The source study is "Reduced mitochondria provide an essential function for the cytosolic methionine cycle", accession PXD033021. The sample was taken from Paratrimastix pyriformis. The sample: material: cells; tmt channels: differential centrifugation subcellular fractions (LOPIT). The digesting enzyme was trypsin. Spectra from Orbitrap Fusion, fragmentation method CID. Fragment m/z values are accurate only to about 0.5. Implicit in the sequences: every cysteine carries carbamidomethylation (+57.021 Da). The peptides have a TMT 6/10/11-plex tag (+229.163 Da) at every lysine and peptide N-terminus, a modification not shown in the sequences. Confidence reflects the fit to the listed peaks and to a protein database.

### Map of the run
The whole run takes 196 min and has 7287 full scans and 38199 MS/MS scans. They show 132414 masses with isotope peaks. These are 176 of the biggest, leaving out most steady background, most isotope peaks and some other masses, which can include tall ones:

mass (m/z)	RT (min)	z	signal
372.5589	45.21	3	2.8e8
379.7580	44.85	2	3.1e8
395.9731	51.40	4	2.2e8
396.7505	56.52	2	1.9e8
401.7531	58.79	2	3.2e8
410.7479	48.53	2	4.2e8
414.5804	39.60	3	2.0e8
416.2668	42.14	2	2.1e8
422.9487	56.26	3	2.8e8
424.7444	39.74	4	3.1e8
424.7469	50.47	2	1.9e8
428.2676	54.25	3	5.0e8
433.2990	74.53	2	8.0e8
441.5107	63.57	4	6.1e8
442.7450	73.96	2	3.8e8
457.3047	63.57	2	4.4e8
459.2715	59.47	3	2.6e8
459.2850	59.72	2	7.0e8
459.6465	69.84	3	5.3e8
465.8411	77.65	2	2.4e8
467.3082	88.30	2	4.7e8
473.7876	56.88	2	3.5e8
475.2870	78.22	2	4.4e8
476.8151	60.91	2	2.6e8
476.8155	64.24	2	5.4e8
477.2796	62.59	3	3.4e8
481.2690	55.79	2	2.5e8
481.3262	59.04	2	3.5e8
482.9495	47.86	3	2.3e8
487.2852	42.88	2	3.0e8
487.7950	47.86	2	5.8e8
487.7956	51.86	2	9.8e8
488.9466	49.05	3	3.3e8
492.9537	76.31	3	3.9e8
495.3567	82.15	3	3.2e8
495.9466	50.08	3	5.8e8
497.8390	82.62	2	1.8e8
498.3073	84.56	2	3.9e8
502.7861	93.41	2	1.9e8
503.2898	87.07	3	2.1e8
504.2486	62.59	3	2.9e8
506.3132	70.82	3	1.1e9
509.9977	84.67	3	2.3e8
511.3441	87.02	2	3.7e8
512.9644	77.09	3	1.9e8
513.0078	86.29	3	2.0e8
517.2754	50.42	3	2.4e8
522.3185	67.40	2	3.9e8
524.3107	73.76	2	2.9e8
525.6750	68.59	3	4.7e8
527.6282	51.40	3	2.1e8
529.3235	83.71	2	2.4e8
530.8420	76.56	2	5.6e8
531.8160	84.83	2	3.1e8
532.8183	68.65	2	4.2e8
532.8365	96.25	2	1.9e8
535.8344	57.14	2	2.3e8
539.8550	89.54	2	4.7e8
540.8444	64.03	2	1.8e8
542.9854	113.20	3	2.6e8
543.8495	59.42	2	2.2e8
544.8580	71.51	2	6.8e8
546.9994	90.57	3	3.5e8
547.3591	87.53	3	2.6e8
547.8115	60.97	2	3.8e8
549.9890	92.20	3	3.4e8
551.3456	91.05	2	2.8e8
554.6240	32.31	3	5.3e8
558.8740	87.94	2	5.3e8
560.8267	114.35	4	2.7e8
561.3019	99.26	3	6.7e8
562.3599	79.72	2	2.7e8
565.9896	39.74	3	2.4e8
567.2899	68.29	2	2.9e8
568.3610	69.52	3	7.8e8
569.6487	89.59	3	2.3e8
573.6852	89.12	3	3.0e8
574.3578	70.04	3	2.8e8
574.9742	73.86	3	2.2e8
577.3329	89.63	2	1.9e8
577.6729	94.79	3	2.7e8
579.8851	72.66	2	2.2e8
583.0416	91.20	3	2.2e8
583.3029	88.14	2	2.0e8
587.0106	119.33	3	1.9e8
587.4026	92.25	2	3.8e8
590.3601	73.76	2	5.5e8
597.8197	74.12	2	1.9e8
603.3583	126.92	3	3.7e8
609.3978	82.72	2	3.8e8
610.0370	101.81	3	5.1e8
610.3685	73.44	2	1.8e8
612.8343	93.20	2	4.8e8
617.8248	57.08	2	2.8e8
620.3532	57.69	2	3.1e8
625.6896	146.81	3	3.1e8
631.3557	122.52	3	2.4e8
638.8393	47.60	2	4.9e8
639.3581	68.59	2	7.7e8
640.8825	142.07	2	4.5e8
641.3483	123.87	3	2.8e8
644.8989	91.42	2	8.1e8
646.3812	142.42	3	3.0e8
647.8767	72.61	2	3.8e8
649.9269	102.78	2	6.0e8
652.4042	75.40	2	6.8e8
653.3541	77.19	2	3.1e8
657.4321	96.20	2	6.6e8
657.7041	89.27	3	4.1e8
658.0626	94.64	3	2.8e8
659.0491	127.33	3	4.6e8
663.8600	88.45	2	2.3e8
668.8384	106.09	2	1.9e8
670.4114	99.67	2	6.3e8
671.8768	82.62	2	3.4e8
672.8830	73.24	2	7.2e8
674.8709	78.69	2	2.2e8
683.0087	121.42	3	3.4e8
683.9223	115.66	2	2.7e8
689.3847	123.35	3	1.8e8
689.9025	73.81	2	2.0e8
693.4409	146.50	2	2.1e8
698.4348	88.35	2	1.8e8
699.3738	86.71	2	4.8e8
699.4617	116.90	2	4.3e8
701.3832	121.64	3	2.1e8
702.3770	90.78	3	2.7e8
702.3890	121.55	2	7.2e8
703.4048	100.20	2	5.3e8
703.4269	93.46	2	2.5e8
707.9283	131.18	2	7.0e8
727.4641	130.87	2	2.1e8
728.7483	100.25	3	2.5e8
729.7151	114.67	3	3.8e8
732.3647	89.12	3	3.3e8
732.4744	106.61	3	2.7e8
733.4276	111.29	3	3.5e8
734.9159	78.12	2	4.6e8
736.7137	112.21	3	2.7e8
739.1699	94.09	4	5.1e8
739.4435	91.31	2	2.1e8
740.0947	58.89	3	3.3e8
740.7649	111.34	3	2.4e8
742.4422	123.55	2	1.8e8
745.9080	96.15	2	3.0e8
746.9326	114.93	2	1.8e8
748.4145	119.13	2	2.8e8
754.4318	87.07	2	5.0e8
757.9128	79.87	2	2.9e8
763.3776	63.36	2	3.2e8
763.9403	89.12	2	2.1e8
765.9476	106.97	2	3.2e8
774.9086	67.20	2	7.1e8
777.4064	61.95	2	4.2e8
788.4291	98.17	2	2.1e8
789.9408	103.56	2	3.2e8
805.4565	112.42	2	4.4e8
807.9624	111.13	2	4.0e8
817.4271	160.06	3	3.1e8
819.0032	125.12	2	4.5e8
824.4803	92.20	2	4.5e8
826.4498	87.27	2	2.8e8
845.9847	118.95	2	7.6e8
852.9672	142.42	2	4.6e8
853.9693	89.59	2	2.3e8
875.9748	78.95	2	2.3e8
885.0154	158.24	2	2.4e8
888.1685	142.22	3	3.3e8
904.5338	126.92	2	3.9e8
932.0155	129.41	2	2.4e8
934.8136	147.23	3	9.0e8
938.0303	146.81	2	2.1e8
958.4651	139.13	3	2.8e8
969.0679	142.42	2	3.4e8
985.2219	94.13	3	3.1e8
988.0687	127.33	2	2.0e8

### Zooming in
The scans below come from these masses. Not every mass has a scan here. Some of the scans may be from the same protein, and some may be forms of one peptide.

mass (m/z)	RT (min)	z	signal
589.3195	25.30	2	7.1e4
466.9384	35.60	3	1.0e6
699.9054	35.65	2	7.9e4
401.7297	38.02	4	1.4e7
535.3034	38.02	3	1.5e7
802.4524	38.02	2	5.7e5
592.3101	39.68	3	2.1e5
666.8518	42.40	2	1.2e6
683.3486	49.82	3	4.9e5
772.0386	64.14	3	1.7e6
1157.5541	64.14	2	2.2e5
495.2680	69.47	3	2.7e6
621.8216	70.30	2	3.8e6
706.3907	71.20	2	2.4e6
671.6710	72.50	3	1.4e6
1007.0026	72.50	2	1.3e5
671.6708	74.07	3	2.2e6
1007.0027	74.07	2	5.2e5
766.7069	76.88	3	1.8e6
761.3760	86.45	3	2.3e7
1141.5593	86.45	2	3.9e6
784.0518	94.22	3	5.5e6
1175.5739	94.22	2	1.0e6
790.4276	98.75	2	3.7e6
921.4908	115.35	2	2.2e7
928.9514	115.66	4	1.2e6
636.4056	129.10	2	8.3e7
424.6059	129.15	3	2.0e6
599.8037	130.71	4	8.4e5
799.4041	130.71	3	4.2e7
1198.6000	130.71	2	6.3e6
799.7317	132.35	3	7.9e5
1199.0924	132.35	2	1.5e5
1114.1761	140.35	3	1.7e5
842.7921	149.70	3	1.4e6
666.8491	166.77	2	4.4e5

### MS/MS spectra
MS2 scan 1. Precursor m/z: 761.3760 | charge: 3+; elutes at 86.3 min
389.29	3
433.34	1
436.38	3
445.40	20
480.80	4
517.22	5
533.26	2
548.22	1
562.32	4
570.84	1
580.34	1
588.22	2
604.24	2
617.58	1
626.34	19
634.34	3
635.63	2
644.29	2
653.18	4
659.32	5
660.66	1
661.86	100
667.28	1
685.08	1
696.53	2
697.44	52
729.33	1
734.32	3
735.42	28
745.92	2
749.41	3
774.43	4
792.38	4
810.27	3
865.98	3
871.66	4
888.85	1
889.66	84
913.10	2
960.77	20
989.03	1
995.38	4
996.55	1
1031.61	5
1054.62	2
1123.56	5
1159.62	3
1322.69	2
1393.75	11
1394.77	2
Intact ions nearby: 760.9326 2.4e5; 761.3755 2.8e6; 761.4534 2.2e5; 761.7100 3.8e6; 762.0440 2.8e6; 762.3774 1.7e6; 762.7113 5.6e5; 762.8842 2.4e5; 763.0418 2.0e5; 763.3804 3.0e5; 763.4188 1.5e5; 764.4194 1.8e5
Candidate: GGEMMPYQQAAPGTTSSALR
Reliability: almost certain
Also possible: none
Protein: V-type proton ATPase subunit a (PAPYR_10425, A0ABQ8U8U1)
Peak labels: 661.86 [b10++], 889.66 [y9], 697.44 [b11++], 735.42 [y7 or b5], 960.77 [y10 or y18-H2O++], 445.40 [a3 or y9++], 626.34 [b9++], 1393.75 [b11], 1031.61 [y11], 1123.56 [b8], 480.80 [y10++], 871.66 [y9-H2O], 995.38 [b7], 792.38 [y8], 634.34 [y6], 1159.62 [y12], 1394.77 [b11 isotope], 745.92 [b12++], 533.26 [y5], 1322.69 [b10], 996.55 [b7 isotope]

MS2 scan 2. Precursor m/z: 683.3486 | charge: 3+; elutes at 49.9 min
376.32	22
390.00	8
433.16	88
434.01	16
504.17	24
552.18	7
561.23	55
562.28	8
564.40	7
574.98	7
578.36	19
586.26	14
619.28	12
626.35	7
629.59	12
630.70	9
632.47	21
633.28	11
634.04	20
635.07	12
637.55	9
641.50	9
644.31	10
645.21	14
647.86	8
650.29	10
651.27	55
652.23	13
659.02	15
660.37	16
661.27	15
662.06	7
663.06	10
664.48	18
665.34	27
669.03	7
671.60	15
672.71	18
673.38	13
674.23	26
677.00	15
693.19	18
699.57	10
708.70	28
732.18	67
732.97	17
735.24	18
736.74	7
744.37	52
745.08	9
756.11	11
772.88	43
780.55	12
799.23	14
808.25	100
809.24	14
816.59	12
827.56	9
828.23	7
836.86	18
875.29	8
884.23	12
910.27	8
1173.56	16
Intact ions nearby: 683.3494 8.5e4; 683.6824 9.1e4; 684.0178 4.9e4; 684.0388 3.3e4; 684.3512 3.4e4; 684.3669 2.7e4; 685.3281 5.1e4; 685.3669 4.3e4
Candidate: GGETSAPTGGEGGEAGAGK
Reliability: highly likely
Also possible: none
Protein: Uncharacterized protein (PAPYR_1518, A0ABQ8USN5)
Peak labels: 808.25 [b17++], 433.16 [y2], 732.18 [b6], 561.23 [y4], 744.37 [b15++], 772.88 [b16++], 708.70 [b14++], 504.17 [y3], 376.32 [y1], 632.47 [y5], 578.36 [b11-H2O++], 836.86 [b18++], 434.01 [y2 isotope], 1173.56 [b11], 659.02 [y13++], 633.28 [y5 isotope], 644.31 [b13++], 875.29 [y8], 562.28 [y4 isotope]

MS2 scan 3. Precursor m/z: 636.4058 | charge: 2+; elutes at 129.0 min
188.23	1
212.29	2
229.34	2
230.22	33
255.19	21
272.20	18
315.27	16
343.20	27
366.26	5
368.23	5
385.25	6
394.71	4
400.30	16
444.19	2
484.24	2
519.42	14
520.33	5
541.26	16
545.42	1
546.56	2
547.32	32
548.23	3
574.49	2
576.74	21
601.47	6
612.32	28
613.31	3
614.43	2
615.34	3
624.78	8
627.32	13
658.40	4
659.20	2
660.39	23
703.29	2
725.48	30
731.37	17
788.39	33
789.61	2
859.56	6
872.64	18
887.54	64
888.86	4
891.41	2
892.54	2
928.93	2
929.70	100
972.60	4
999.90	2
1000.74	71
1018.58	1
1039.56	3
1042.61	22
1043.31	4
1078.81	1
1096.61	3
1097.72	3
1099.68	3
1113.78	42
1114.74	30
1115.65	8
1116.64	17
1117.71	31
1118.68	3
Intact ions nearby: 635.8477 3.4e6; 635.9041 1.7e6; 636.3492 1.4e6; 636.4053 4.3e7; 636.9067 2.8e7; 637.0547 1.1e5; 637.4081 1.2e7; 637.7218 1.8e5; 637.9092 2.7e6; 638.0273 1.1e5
Candidate: LGFIAGVIPR
Reliability: almost certain
Also possible: none
Protein: V-type proton ATPase subunit a (PAPYR_10425, A0ABQ8U8U1)
Peak labels: 929.70 [y9], 1000.74 [b8], 887.54 [b7], 788.39 [b6], 547.32 [b3], 725.48 [y7], 612.32 [y6], 343.20 [b1], 660.39 [b4], 255.19 [y2-NH3], 872.64 [y8], 272.20 [y2], 731.37 [b5], 541.26 [y5], 315.27 [a1], 400.30 [b2], 519.42 [a3], 627.32 [precursor-H2O++], 859.56 [a7], 385.25 [y3], 368.23 [y3-NH3], 972.60 [a8], 613.31 [y6 isotope], 1097.72 [b9], 548.23 [b3 isotope]

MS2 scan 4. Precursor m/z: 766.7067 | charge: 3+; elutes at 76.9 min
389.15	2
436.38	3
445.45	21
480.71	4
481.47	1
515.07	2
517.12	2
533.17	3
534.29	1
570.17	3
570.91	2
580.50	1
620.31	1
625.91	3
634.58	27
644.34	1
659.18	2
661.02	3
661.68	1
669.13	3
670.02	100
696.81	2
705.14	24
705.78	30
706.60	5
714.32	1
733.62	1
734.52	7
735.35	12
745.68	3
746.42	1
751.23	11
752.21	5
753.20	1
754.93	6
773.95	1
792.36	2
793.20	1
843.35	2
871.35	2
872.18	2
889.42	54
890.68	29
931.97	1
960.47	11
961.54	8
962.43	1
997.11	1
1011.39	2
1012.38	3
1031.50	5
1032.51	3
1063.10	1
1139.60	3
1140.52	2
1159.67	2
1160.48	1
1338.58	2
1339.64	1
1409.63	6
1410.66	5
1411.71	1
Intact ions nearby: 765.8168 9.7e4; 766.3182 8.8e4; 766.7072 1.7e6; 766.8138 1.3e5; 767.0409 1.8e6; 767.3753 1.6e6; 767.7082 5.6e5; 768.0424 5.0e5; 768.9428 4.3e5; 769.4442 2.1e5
Against scan 1, the neutral mass is about 15.99 Da heavier. Recurring here: that scan's y5, y9, y10++, y11 and y12. Shifted by that mass, divided by the ion's charge: that scan's b7 to 1011.39, b8 to 1139.60, b10 to 1338.58, b10++ to 670.02, b11 to 1409.63.
Candidate: GGEM(ox)MPYQQAAPGTTSSALR
Reliability: highly likely
Also possible: GGEMM(ox)PYQQAAPGTTSSALR - less likely
Protein: V-type proton ATPase subunit a (PAPYR_10425, A0ABQ8U8U1)
Peak labels for the first candidate: 670.02 [b10++], 889.42 [y9], 705.78 [b11++], 445.45 [y9++], 735.35 [y7], 960.47 [y10], 751.23 [b5], 1409.63 [b11], 1031.50 [y11], 1410.66 [b11 isotope], 752.21 [b5 isotope], 480.71 [y10++], 533.17 [y5], 1139.60 [b8], 1032.51 [y11 isotope], 1011.39 [b7], 1140.52 [b8 isotope], 1159.67 [y12], 871.35 [y9-H2O], 1338.58 [b10], 534.29 [y5 isotope], 1339.64 [b10 isotope], 1160.48 [y12 isotope]

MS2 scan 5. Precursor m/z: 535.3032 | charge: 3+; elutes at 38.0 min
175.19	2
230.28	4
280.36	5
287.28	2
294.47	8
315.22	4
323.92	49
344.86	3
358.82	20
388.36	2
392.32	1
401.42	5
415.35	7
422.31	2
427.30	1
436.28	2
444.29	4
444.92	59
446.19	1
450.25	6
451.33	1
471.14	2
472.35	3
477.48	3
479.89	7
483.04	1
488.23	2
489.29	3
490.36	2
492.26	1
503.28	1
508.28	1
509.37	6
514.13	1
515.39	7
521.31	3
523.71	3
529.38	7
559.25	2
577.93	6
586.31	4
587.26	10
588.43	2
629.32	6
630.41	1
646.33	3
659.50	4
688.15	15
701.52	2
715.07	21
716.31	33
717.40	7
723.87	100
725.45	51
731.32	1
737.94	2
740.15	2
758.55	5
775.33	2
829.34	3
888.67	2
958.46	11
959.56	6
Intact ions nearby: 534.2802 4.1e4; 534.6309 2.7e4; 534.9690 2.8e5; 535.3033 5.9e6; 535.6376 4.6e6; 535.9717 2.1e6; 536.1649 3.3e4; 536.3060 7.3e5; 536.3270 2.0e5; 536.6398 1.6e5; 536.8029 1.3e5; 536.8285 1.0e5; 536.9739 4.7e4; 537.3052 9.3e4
Candidate: GYHEIEGGKR
Reliability: almost certain
Also possible: none
Protein: V-type proton ATPase subunit a (PAPYR_10425, A0ABQ8U8U1)
Peak labels: 444.92 [y6++], 323.92 [y4++], 716.31 [b4], 715.07 [b9++], 358.82 [b4++], 688.15 [a4], 958.46 [b6], 587.26 [b3], 415.35 [b5++], 515.39 [y2-NH3], 479.89 [b6++], 717.40 [b4 isotope], 450.25 [b2], 509.37 [y7++], 629.32 [y4-NH3], 959.56 [b6 isotope], 577.93 [y8++], 659.50 [y9++], 646.33 [y4], 829.34 [b5], 422.31 [a2], 588.43 [b3 isotope], 630.41 [y4-NH3 isotope], 451.33 [b2 isotope]

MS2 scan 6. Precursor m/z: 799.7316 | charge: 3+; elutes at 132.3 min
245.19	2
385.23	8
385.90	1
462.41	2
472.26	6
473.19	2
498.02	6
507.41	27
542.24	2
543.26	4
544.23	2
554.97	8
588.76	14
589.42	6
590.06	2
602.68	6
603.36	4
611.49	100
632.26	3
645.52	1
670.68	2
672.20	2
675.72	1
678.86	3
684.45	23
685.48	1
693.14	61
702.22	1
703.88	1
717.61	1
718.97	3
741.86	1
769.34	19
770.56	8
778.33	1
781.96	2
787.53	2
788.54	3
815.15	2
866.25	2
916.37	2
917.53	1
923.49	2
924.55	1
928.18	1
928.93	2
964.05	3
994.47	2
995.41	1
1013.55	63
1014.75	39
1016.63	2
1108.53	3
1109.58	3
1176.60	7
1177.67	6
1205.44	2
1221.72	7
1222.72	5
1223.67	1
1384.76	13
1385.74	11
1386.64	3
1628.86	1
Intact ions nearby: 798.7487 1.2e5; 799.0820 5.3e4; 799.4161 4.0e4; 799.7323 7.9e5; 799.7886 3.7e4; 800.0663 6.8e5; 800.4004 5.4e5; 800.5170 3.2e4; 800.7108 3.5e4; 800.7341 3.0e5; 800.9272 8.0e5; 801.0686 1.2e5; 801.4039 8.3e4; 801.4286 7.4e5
Candidate: ICESFGANLYPFPEAPAQ(deam)R
Reliability: highly likely
Also possible: none
Protein: V-type proton ATPase subunit a (PAPYR_10425, A0ABQ8U8U1)
Peak labels: 611.49 [b9++], 1013.55 [y9], 693.14 [b10++], 507.41 [y9++], 769.34 [y7], 588.76 [y10++], 1384.76 [b10], 1385.74 [b10 isotope], 554.97 [b8++], 385.23 [y7++], 1176.60 [y10], 1221.72 [b9], 472.26 [y4], 1177.67 [y10 isotope], 1222.72 [b9 isotope], 543.26 [y5], 1108.53 [b8], 632.26 [b3], 994.47 [b7], 473.19 [y4 isotope], 923.49 [b6], 995.41 [b7 isotope], 924.55 [b6 isotope], 1628.86 [b12]

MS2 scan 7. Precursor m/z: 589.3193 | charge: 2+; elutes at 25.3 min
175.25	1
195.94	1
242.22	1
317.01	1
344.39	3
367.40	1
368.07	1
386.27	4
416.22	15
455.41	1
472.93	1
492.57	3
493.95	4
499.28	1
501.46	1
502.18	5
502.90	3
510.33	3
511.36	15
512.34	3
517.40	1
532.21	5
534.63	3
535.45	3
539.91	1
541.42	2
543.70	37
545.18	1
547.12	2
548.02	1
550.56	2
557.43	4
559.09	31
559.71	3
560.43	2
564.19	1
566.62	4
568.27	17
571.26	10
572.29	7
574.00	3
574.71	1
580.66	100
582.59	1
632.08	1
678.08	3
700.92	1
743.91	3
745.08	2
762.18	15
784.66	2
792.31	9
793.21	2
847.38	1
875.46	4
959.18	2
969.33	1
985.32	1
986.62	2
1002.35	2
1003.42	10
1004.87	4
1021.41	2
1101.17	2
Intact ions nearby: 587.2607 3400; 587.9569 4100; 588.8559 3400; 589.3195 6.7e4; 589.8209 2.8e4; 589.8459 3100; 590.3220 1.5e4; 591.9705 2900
Candidate: RCSEIQR
Reliability: more likely than not
Also possible: none
Protein: V-type proton ATPase subunit a (PAPYR_10425, A0ABQ8U8U1), if the peptide is right
Peak labels: 580.66 [precursor-H2O++], 762.18 [b4], 416.22 [y3], 1003.42 [b6], 792.31 [y6], 502.18 [b6++], 386.27 [b1], 875.46 [b5], 793.21 [y6 isotope]

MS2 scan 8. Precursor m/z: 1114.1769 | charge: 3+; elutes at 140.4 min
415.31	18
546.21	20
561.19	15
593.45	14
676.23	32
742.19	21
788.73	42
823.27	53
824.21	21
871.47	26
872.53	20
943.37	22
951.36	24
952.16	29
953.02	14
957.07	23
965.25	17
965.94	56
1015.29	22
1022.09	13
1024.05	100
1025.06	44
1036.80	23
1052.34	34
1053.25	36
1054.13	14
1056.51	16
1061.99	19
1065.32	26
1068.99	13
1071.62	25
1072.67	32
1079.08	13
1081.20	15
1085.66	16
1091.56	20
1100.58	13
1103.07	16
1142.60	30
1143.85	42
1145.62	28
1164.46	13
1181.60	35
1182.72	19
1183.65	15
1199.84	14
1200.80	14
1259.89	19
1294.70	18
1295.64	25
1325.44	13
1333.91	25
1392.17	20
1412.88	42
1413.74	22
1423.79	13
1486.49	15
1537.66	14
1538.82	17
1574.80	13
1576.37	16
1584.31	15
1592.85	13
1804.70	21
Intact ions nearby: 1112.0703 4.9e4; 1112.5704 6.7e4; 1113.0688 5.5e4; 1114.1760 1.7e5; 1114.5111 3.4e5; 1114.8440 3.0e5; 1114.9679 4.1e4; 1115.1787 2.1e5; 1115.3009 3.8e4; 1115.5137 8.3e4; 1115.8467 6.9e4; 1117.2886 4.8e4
Candidate: ANMPVQ(deam)AEAGDNFDLNELETQFDEQER
Reliability: highly likely
Also possible: none
Protein: V-type proton ATPase subunit a (PAPYR_10425, A0ABQ8U8U1)
Peak labels: 1024.05 [b17++], 823.27 [y6], 788.73 [b13++], 1181.60 [y9], 1052.34 [y8], 676.23 [y5], 1142.60 [b9], 871.47 [b6], 951.36 [y7], 957.07 [y15++], 824.21 [y6 isotope], 742.19 [b5], 546.21 [b3], 1259.89 [b21++], 1182.72 [y9 isotope], 1294.70 [y10], 415.31 [b2], 561.19 [y4], 1199.84 [y20++ or b10], 1537.66 [y12], 1423.79 [y11], 1574.80 [b26-H2O++], 1164.46 [y9-NH3]

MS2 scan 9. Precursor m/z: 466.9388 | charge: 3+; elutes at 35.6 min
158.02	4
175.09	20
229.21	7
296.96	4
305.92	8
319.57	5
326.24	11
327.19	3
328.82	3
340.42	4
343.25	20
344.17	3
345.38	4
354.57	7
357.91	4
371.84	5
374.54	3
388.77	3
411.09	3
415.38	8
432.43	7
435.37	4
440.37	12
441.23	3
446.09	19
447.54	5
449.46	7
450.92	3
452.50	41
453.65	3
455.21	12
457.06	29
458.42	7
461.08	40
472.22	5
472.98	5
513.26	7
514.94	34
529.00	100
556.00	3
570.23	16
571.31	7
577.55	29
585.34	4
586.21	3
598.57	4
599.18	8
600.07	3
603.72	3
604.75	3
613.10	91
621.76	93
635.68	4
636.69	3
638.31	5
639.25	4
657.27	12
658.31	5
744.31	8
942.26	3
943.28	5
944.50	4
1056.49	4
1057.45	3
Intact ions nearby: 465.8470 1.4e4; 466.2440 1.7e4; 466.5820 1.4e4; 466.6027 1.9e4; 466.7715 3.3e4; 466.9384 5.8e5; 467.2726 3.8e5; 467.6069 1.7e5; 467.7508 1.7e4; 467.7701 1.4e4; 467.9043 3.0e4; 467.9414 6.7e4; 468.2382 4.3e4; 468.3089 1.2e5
Candidate: ARPTSSGGLPAR
Reliability: almost certain
Also possible: none
Protein: Uncharacterized protein (PAPYR_1518, A0ABQ8USN5)
Peak labels: 529.00 [b9++], 613.10 [b11++], 461.08 [precursor-H2O+++], 577.55 [b10++], 175.09 [y1], 343.25 [y3], 570.23 [y6], 657.27 [y7], 744.31 [y8], 571.31 [y6 isotope], 513.26 [y5], 658.31 [y7 isotope], 638.31 [b4-NH3], 158.02 [y1-NH3], 1056.49 [b9]

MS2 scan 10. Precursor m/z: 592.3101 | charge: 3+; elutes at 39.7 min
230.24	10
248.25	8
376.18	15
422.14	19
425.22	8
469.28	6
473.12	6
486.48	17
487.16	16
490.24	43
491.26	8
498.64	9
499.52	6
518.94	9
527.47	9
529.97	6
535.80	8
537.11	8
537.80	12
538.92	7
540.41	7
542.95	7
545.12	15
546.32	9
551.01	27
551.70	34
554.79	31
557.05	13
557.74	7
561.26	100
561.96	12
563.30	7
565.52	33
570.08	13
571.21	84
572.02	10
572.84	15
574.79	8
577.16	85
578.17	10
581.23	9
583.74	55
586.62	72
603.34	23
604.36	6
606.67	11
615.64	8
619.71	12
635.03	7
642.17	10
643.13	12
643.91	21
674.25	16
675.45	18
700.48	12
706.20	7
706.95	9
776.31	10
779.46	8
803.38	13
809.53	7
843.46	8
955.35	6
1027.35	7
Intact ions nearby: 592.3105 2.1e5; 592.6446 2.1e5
Candidate: QM(ox)NSHEEALNK
Reliability: almost certain
Also possible: none
Protein: V-type proton ATPase subunit a (PAPYR_10425, A0ABQ8U8U1)
Peak labels: 490.24 [y2], 551.70 [b7++], 603.34 [y3], 422.14 [b5++], 487.16 [b2-H2O or b6++], 674.25 [y4], 376.18 [y1], 803.38 [y5], 700.48 [b10++ or y10-H2O++], 643.13 [b9++], 843.46 [b5], 491.26 [y2 isotope], 706.20 [b4], 955.35 [b6-NH3], 604.36 [y3 isotope]

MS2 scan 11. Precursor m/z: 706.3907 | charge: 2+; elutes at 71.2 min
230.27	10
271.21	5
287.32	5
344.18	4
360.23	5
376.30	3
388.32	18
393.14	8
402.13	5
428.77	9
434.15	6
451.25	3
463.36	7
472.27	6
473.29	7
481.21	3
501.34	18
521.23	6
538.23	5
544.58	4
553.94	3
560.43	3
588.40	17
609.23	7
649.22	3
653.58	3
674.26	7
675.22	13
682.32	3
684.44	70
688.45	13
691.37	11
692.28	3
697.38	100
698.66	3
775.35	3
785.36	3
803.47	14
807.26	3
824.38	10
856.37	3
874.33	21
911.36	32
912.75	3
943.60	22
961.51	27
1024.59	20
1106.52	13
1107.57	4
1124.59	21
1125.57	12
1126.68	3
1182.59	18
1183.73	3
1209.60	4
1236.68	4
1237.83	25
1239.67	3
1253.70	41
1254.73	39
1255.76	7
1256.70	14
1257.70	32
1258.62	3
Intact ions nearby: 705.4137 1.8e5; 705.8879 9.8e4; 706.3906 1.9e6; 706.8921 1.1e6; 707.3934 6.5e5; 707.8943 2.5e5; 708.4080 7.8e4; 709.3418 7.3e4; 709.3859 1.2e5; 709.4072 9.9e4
Candidate: GTISNTASYLR
Reliability: almost certain
Also possible: none
Protein: V-type proton ATPase subunit a (PAPYR_10425, A0ABQ8U8U1)
Peak labels: 697.38 [precursor-H2O++], 684.44 [b5-H2O], 911.36 [y8], 961.51 [b8], 1237.83 [b10], 943.60 [b8-H2O], 1124.59 [b9], 1024.59 [y9], 501.34 [b3], 388.32 [b2], 588.40 [b4], 803.47 [b6], 1106.52 [b9-H2O], 1125.57 [y10], 824.38 [y7], 473.29 [a3], 434.15 [y3-NH3], 521.23 [y4-NH3], 271.21 [y2-NH3], 360.23 [a2], 538.23 [y4], 287.32 [b1], 451.25 [y3], 1126.68 [y10 isotope], 560.43 [a4], 785.36 [b6-H2O]

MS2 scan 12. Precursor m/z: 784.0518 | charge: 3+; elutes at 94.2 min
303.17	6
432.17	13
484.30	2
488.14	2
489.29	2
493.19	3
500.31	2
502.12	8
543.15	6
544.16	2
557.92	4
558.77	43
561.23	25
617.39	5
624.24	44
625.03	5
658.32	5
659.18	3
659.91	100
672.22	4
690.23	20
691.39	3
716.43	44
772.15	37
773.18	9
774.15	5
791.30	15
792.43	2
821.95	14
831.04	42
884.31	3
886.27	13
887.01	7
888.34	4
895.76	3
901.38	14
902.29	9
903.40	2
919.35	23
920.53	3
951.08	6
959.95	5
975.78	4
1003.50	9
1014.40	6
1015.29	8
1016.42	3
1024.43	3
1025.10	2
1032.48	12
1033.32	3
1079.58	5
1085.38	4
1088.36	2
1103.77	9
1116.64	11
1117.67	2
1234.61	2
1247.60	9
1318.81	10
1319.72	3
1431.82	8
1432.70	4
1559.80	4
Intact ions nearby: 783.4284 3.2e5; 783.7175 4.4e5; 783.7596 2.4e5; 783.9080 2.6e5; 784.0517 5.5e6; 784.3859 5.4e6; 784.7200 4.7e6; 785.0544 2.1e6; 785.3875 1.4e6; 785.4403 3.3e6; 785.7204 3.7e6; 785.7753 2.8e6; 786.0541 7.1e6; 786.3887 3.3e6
Candidate: AAQGTTEDLMALQTEEEQR
Reliability: almost certain
Also possible: none
Protein: V-type proton ATPase subunit a (PAPYR_10425, A0ABQ8U8U1)
Peak labels: 659.91 [b11++], 716.43 [b12++], 624.24 [b10++], 558.77 [b9++], 831.04 [b14++], 561.23 [y4], 919.35 [y7], 690.23 [y5], 791.30 [y6], 901.38 [y7-H2O], 821.95 [b14-H2O++], 432.17 [y3], 1032.48 [y8], 1116.64 [b9], 1318.81 [b11], 1003.50 [b8], 1247.60 [b10], 902.29 [y7-H2O isotope], 1431.82 [b12], 1014.40 [y8-H2O], 303.17 [y2], 951.08 [b16-H2O++], 658.32 [b5], 959.95 [b16++], 1079.58 [b18-H2O++], 672.22 [y5-H2O], 1559.80 [b13], 1432.70 [b12 isotope], 1024.43 [b17++], 920.53 [y7 isotope], 1033.32 [y8 isotope], 1319.72 [b11 isotope], 691.39 [y5 isotope], 500.31 [b3], 792.43 [y6 isotope], 1117.67 [b9 isotope], 1234.61 [y10]

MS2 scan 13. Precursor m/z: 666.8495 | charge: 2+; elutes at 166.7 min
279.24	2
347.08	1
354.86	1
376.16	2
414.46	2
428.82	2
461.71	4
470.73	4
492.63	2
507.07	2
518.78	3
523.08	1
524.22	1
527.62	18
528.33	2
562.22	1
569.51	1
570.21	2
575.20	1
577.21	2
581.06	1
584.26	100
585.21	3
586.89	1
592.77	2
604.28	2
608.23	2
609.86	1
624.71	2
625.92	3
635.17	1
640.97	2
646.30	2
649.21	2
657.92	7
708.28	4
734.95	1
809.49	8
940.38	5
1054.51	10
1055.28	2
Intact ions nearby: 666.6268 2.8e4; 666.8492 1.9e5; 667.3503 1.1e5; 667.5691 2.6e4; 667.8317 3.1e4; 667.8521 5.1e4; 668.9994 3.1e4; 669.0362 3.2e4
Candidate: AIYMTMNLF
Reliability: almost certain
Also possible: none
Protein: V-type proton ATPase subunit a (PAPYR_10425, A0ABQ8U8U1)
Peak labels: 1054.51 [b7], 809.49 [b5], 657.92 [precursor-H2O++], 940.38 [b6], 708.28 [b4], 577.21 [b3], 414.46 [b2]

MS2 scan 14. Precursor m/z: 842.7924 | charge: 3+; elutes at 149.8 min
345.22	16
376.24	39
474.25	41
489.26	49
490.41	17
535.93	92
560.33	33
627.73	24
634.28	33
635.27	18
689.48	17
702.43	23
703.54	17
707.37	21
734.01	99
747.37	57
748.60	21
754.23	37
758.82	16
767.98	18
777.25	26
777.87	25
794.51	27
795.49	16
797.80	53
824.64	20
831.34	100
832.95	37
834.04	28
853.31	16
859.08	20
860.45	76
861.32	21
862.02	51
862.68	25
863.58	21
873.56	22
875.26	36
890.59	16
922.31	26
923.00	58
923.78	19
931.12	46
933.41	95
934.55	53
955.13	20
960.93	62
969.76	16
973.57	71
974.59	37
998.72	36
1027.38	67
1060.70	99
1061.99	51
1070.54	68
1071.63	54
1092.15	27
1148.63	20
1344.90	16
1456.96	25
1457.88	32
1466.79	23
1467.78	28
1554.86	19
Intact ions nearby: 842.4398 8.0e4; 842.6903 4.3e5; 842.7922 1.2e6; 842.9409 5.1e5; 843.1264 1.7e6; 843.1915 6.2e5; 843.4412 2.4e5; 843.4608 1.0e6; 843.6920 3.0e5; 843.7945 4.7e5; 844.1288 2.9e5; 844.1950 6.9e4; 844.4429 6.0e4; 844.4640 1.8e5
Candidate: YIQLLISPDAIHACLDEIGR
Reliability: almost certain
Also possible: none
Protein: V-type proton ATPase subunit a (PAPYR_10425, A0ABQ8U8U1)
Peak labels: 734.01 [y13++], 1060.70 [b7], 933.41 [y8], 535.93 [y9++], 860.45 [b5], 973.57 [b6], 1070.54 [y9], 1027.38 [b16++], 747.37 [b4], 1071.63 [y9 isotope], 797.80 [b12++], 934.55 [y8 isotope], 474.25 [y4], 832.95 [b13++], 974.59 [b6 isotope], 634.28 [b3], 777.25 [y14++], 1456.96 [b11], 627.73 [y11++], 702.43 [y6], 1466.79 [y13], 861.32 [b5 isotope], 635.27 [b3 isotope], 345.22 [y3], 969.76 [b15++], 890.59 [y16++]

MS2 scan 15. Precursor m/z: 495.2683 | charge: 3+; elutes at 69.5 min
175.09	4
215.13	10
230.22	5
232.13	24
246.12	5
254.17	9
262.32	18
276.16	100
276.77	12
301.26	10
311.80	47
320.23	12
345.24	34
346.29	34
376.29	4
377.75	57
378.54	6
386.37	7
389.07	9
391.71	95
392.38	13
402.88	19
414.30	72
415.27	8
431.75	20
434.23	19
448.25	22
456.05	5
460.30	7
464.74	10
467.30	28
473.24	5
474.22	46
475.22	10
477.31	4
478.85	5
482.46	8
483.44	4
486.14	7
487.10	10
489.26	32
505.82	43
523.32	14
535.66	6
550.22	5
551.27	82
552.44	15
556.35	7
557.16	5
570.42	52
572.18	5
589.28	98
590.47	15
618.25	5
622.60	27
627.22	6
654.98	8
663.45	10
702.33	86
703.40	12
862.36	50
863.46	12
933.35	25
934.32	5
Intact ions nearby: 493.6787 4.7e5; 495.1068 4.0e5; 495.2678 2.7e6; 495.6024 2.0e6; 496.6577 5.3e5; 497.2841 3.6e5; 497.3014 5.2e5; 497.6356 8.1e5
Against scan 14, the neutral mass is about 1042.57 Da lighter. Shared peaks include scan 14's y3, y4, y6, y8 and y9++. Moved by the same mass, divided by the ion's charge: that scan's b11 to 414.30 (b2 here), b12++ to 276.16 (b3++ here), b13++ to 311.80 (b4++ here), b15++ to 448.25 (b6++ here), b16++ to 505.82 (b7++ here).
Candidate: AIHACLDEIGR
Reliability: almost certain
Also possible: none
Protein: V-type proton ATPase subunit a (PAPYR_10425, A0ABQ8U8U1)
Peak labels: 276.16 [b3++], 589.28 [y5], 391.71 [b5++], 702.33 [y6], 551.27 [b3], 414.30 [b2], 570.42 [b8++], 862.36 [y7], 311.80 [b4++], 474.22 [y4], 505.82 [b7++], 345.24 [y3], 489.26 [precursor-H2O+++], 467.30 [y8++], 933.35 [y8], 232.13 [y2], 448.25 [b6++], 431.75 [y7++], 590.47 [y5 isotope], 552.44 [b3 isotope], 523.32 [a3], 863.46 [y7 isotope], 703.40 [y6 isotope], 215.13 [y2-NH3], 475.22 [y4 isotope], 301.26 [b1], 415.27 [b2 isotope], 386.37 [a2], 535.66 [y9++], 934.32 [y8 isotope], 175.09 [y1]

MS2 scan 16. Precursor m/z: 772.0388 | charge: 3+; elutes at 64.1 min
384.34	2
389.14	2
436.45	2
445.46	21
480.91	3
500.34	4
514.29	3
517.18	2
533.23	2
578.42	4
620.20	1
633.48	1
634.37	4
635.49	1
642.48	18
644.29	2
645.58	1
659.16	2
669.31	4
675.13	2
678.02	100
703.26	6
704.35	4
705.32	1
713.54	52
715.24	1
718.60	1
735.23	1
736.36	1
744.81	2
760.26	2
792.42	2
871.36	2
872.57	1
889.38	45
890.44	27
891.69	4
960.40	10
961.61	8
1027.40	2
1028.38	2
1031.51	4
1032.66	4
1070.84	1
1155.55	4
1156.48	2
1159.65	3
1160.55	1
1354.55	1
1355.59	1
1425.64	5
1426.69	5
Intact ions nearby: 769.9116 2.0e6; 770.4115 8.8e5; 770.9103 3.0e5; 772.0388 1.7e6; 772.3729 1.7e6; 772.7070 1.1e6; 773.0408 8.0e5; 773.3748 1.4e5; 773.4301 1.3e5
Relative to scan 4, the neutral mass is about 16.00 Da heavier. Shared peaks include scan 4's y9, y9++, y10, y10++, y11 and y12. Shifted by that mass, divided by the ion's charge: that scan's b7 to 1027.40, b8 to 1155.55, b10 to 1354.55, b10++ to 678.02, b11 to 1425.64.
Candidate: GGEM(ox)M(ox)PYQQAAPGTTSSALR
Reliability: almost certain
Also possible: none
Protein: V-type proton ATPase subunit a (PAPYR_10425, A0ABQ8U8U1)
Peak labels: 678.02 [b10++], 713.54 [b11++], 889.38 [y9], 890.44 [y9 isotope], 445.46 [y9++], 642.48 [b9++], 960.40 [y10], 1426.69 [b11 isotope], 1425.64 [b11], 578.42 [b8++], 891.69 [b15++], 1031.51 [y11], 1155.55 [b8], 634.37 [y6], 480.91 [y10++], 1159.65 [y12], 514.29 [b7++], 1027.40 [b7], 1156.48 [b8 isotope], 1028.38 [b7 isotope], 1160.55 [y12 isotope], 635.49 [y6 isotope], 1354.55 [b10], 1355.59 [b10 isotope]

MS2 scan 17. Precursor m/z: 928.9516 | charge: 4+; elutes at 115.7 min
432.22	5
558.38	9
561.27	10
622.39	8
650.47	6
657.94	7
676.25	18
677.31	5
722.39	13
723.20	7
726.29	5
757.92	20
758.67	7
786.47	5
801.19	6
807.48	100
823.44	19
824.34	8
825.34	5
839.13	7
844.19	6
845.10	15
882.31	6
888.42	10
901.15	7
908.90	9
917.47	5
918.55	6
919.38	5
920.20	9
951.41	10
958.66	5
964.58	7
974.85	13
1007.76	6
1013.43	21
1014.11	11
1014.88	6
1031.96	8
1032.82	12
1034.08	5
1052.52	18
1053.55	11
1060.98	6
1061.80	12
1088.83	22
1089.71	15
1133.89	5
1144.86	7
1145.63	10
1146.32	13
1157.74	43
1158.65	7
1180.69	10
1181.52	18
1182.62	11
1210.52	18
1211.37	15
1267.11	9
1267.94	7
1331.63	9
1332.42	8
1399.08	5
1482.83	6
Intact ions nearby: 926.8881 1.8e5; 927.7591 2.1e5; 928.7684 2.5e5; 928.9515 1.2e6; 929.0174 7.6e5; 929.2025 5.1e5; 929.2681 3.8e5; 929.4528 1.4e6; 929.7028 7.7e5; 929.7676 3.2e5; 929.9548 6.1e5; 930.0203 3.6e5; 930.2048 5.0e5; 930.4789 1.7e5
Against scan 8, the neutral mass is about 372.27 Da heavier. The peaks in common include scan 8's y4, y5, y6, y7, y8 and y9. Moved by the same mass, divided by the ion's charge: scan 8's b13++ to 974.85 (b14++ here), b17++ to 1210.52 (b18++ here).
Candidate: KANM(ox)PVQAEAGDNFDLNELETQFDEQER
Reliability: almost certain
Also possible: none
Protein: V-type proton ATPase subunit a (PAPYR_10425, A0ABQ8U8U1)
Peak labels: 1088.83 [b16++], 757.92 [b10++], 823.44 [y6], 1181.52 [y9], 1052.52 [y8], 676.25 [y5], 1210.52 [b18++], 722.39 [b9++], 974.85 [b14++], 1014.11 [y16++], 1053.55 [y8 isotope], 1182.62 [y9 isotope], 1145.63 [b17++], 561.27 [y4], 951.41 [y7], 1267.11 [b19++], 558.38 [b6++], 1331.63 [b20++], 622.39 [b7++], 824.34 [y6 isotope], 1031.96 [b15++], 901.15 [b13++], 657.94 [b8++], 844.19 [b12++], 786.47 [b11++], 677.31 [y5 isotope], 432.22 [y3]

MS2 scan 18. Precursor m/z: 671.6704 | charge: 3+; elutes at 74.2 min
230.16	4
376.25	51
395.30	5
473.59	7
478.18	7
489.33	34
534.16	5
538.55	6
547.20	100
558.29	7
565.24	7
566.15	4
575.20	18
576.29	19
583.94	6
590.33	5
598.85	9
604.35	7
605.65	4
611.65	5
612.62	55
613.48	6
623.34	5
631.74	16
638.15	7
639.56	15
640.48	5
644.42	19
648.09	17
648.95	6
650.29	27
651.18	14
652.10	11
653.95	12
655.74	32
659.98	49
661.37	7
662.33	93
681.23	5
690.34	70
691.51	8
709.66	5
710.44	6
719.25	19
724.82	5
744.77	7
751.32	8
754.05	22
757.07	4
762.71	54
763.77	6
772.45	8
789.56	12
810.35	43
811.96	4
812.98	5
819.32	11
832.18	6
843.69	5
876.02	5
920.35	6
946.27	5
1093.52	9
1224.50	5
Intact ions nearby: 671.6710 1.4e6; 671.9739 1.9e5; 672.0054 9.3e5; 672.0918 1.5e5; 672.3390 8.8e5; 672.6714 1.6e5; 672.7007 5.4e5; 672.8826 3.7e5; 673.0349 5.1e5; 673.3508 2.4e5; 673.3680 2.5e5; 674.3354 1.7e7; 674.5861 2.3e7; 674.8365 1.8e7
Candidate: ECANQNM(ox)MVNSLK
Reliability: almost certain
Also possible: none
Protein: V-type proton ATPase subunit a (PAPYR_10425, A0ABQ8U8U1)
Peak labels: 547.20 [b7++], 662.33 [b9++], 690.34 [y4], 612.62 [b8++], 762.71 [b11++], 376.25 [y1], 810.35 [b12-H2O++], 489.33 [y2], 655.74 [y9++], 754.05 [b11-H2O++], 719.25 [b10++], 576.29 [y3], 789.56 [y5], 1093.52 [b7], 772.45 [y5-NH3], 691.51 [y4 isotope], 558.29 [y3-H2O], 832.18 [b5], 710.44 [b10-H2O++], 395.30 [y5++], 590.33 [b3], 1224.50 [b8], 946.27 [b6]

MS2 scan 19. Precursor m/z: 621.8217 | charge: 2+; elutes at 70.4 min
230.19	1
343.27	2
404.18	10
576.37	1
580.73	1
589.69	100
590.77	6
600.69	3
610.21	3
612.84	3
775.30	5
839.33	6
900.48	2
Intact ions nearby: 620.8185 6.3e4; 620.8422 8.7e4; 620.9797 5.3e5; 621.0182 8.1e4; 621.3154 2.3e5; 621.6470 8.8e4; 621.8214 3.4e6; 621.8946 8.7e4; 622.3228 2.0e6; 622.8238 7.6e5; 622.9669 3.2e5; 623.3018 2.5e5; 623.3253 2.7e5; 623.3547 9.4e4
Candidate: LFSM(ox)DASAR
Reliability: more likely than not
Also possible: none
Protein: V-type proton ATPase subunit a (PAPYR_10425, A0ABQ8U8U1), if the peptide is right
Peak labels: 404.18 [y4], 839.33 [b5], 612.84 [precursor-H2O++], 343.27 [b1]

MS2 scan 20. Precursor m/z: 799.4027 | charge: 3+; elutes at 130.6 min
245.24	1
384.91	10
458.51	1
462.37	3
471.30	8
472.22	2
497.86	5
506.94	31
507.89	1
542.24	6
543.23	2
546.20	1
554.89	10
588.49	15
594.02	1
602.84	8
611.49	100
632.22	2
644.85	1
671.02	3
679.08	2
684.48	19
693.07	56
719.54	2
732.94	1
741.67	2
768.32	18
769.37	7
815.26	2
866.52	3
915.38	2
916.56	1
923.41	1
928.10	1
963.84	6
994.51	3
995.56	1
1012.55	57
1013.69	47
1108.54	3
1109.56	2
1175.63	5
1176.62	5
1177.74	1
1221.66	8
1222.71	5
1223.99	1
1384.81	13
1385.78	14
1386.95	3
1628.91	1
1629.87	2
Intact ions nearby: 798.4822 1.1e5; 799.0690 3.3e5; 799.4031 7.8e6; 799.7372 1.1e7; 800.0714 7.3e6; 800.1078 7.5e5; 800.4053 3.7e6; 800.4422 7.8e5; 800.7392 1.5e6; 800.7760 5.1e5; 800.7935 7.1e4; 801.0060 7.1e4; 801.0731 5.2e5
Relative to scan 6, the neutral mass is about 0.99 Da lighter. Recurring here: scan 6's b8++, b9, b9++, b10++, b12, y7++, y9++ and y10++.
Candidate: ICESFGANLYPFPEAPAQR
Reliability: almost certain
Also possible: none
Protein: V-type proton ATPase subunit a (PAPYR_10425, A0ABQ8U8U1)
Peak labels: 611.49 [b9++], 1012.55 [y9], 693.07 [b10++], 506.94 [y9++], 768.32 [y7], 588.49 [y10++], 1385.78 [y12-NH3], 1384.81 [b10 or y12-H2O], 554.89 [b8++], 384.91 [y7++], 471.30 [y4], 1221.66 [b9], 769.37 [y7 isotope], 542.24 [y5], 963.84 [b15++], 1175.63 [y10], 1222.71 [b9 isotope], 1176.62 [y10 isotope], 1108.54 [b8], 994.51 [b7], 866.52 [b5], 1386.95 [y12-NH3 isotope], 462.37 [b6++], 815.26 [b12++], 741.67 [b11++], 1109.56 [b8 isotope], 543.23 [y5 isotope], 472.22 [y4 isotope], 1629.87 [b12 isotope], 995.56 [b7 isotope], 1628.91 [b12]

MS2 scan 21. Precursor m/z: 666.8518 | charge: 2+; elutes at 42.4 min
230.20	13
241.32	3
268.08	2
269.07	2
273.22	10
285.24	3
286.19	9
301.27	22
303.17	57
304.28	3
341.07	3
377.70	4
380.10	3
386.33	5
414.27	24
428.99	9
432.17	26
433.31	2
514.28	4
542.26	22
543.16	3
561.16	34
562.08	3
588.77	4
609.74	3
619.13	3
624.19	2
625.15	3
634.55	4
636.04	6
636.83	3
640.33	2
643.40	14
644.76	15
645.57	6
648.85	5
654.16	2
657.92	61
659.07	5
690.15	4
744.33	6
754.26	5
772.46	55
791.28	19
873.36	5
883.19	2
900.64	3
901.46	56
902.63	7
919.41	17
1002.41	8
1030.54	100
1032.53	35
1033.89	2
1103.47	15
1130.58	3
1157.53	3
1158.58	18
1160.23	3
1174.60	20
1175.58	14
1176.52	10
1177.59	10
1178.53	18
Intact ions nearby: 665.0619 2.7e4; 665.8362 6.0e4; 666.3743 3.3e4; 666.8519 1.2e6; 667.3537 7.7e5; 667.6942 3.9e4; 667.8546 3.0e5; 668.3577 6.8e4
Relative to scan 12, the neutral mass is about 1017.44 Da lighter. Shared peaks include that scan's y2, y3, y4, y6, y7 and y8. Shifted by that mass: scan 12's b11 to 301.27 (b1 here), b12 to 414.27 (b2 here), b13 to 542.26 (b3 here).
Candidate: ALQTEEEQR
Reliability: almost certain
Also possible: none
Protein: V-type proton ATPase subunit a (PAPYR_10425, A0ABQ8U8U1)
Peak labels: 1030.54 [b7], 657.92 [precursor-H2O++], 303.17 [y2], 901.46 [b6], 772.46 [b5], 1032.53 [y8], 561.16 [y4], 432.17 [y3], 414.27 [b2], 542.26 [b3], 301.27 [b1], 791.28 [y6], 1158.58 [b8], 919.41 [y7], 643.40 [b4], 273.22 [a1], 286.19 [y2-NH3], 902.63 [b6 isotope], 386.33 [a2], 514.28 [a3], 285.24 [y2-H2O], 562.08 [y4 isotope], 1130.58 [a8], 433.31 [y3 isotope]

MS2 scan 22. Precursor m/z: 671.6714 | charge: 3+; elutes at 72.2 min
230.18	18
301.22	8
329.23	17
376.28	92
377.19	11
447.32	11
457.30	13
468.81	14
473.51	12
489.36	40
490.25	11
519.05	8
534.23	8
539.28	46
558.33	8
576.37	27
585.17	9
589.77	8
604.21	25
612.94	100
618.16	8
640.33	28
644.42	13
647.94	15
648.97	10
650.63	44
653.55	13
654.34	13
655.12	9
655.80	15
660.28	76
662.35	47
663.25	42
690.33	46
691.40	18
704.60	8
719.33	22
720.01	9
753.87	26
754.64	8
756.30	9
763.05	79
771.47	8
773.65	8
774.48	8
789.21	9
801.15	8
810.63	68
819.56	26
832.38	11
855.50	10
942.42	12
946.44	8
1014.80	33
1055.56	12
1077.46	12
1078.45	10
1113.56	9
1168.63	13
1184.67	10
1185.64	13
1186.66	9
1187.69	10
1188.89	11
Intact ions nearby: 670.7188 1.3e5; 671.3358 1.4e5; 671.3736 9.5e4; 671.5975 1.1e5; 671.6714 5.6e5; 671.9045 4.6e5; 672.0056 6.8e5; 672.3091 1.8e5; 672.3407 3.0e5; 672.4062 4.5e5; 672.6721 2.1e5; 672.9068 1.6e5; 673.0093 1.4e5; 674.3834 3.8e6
Same precursor as scan 18, but 2 min earlier. A modification may sit on another residue here, which would move the fragments between the two sites. Recurring here: that scan's b9++, b10++, b11++, y1, y2, y3, y4 and y9++.
Candidate: ECANQNMM(ox)VNSLK
Reliability: almost certain
Also possible: none
Protein: V-type proton ATPase subunit a (PAPYR_10425, A0ABQ8U8U1)
Peak labels: 612.94 [b8++], 376.28 [y1], 763.05 [b11++], 810.63 [b12-H2O++], 662.35 [b9++], 539.28 [b7++], 690.33 [y4], 489.36 [y2], 576.37 [y3], 753.87 [b11-H2O++], 719.33 [b10++], 691.40 [y4 isotope], 655.80 [y9++], 468.81 [y6++], 1077.46 [b7], 490.25 [y2 isotope], 377.19 [y1 isotope], 832.38 [b5], 1078.45 [b7 isotope], 534.23 [y7++], 946.44 [b6], 519.05 [b2], 771.47 [y5-H2O], 558.33 [y3-H2O]

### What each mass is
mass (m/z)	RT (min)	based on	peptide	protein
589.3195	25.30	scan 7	RCSEIQR (uncertain)	V-type proton ATPase subunit a (A0ABQ8U8U1), if the peptide is right
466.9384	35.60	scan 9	ARPTSSGGLPAR	Uncharacterized protein (A0ABQ8USN5)
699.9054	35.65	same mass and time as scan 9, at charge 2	ARPTSSGGLPAR	Uncharacterized protein (A0ABQ8USN5)
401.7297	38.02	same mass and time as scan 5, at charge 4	GYHEIEGGKR	V-type proton ATPase subunit a (A0ABQ8U8U1)
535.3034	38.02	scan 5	GYHEIEGGKR	V-type proton ATPase subunit a (A0ABQ8U8U1)
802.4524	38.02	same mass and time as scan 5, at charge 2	GYHEIEGGKR	V-type proton ATPase subunit a (A0ABQ8U8U1)
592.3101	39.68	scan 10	QM(ox)NSHEEALNK	V-type proton ATPase subunit a (A0ABQ8U8U1)
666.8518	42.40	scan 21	ALQTEEEQR	V-type proton ATPase subunit a (A0ABQ8U8U1)
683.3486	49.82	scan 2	GGETSAPTGGEGGEAGAGK	Uncharacterized protein (A0ABQ8USN5)
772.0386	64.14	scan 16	GGEM(ox)M(ox)PYQQAAPGTTSSALR	V-type proton ATPase subunit a (A0ABQ8U8U1)
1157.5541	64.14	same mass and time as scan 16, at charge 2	GGEM(ox)M(ox)PYQQAAPGTTSSALR	V-type proton ATPase subunit a (A0ABQ8U8U1)
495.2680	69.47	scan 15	AIHACLDEIGR	V-type proton ATPase subunit a (A0ABQ8U8U1)
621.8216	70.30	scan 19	LFSM(ox)DASAR (uncertain)	V-type proton ATPase subunit a (A0ABQ8U8U1), if the peptide is right
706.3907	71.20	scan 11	GTISNTASYLR	V-type proton ATPase subunit a (A0ABQ8U8U1)
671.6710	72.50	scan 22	ECANQNMM(ox)VNSLK	V-type proton ATPase subunit a (A0ABQ8U8U1)
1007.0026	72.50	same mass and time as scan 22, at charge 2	ECANQNMM(ox)VNSLK	V-type proton ATPase subunit a (A0ABQ8U8U1)
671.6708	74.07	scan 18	ECANQNM(ox)MVNSLK	V-type proton ATPase subunit a (A0ABQ8U8U1)
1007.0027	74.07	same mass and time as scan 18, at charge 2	ECANQNM(ox)MVNSLK	V-type proton ATPase subunit a (A0ABQ8U8U1)
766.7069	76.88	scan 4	GGEM(ox)MPYQQAAPGTTSSALR (site uncertain)	V-type proton ATPase subunit a (A0ABQ8U8U1)
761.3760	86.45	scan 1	GGEMMPYQQAAPGTTSSALR	V-type proton ATPase subunit a (A0ABQ8U8U1)
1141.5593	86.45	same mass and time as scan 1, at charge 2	GGEMMPYQQAAPGTTSSALR	V-type proton ATPase subunit a (A0ABQ8U8U1)
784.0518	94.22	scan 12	AAQGTTEDLMALQTEEEQR	V-type proton ATPase subunit a (A0ABQ8U8U1)
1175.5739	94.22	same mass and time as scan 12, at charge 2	AAQGTTEDLMALQTEEEQR	V-type proton ATPase subunit a (A0ABQ8U8U1)
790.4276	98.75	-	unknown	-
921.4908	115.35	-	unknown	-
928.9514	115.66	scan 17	KANM(ox)PVQAEAGDNFDLNELETQFDEQER	V-type proton ATPase subunit a (A0ABQ8U8U1)
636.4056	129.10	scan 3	LGFIAGVIPR	V-type proton ATPase subunit a (A0ABQ8U8U1)
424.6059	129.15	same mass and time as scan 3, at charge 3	LGFIAGVIPR	V-type proton ATPase subunit a (A0ABQ8U8U1)
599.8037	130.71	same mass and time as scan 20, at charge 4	ICESFGANLYPFPEAPAQR	V-type proton ATPase subunit a (A0ABQ8U8U1)
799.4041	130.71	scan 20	ICESFGANLYPFPEAPAQR	V-type proton ATPase subunit a (A0ABQ8U8U1)
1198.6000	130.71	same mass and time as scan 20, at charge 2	ICESFGANLYPFPEAPAQR	V-type proton ATPase subunit a (A0ABQ8U8U1)
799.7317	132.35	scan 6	ICESFGANLYPFPEAPAQ(deam)R	V-type proton ATPase subunit a (A0ABQ8U8U1)
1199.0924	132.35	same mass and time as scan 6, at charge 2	ICESFGANLYPFPEAPAQ(deam)R	V-type proton ATPase subunit a (A0ABQ8U8U1)
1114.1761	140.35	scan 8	ANMPVQ(deam)AEAGDNFDLNELETQFDEQER	V-type proton ATPase subunit a (A0ABQ8U8U1)
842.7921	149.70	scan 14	YIQLLISPDAIHACLDEIGR	V-type proton ATPase subunit a (A0ABQ8U8U1)
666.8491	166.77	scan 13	AIYMTMNLF	V-type proton ATPase subunit a (A0ABQ8U8U1)

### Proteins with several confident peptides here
- Scans 1, 3, 4, 5, 6, 8, 10, 11, 12, 13, 14, 15, 16, 17, 18, 20, 21 and 22: 14 peptides of V-type proton ATPase subunit a (PAPYR_10425, A0ABQ8U8U1). These scans cover residues 20-39, 82-109, 113-123, 145-193, 252-270, 318-326, 523-535, 659-668 and 697-707 of its 804 residues. Scans 7 and 19 may belong here too.
- Scans 2 and 9: 2 peptides of Uncharacterized protein (PAPYR_1518, A0ABQ8USN5). These scans cover residues 312-323 and 355-373 of its 404 residues.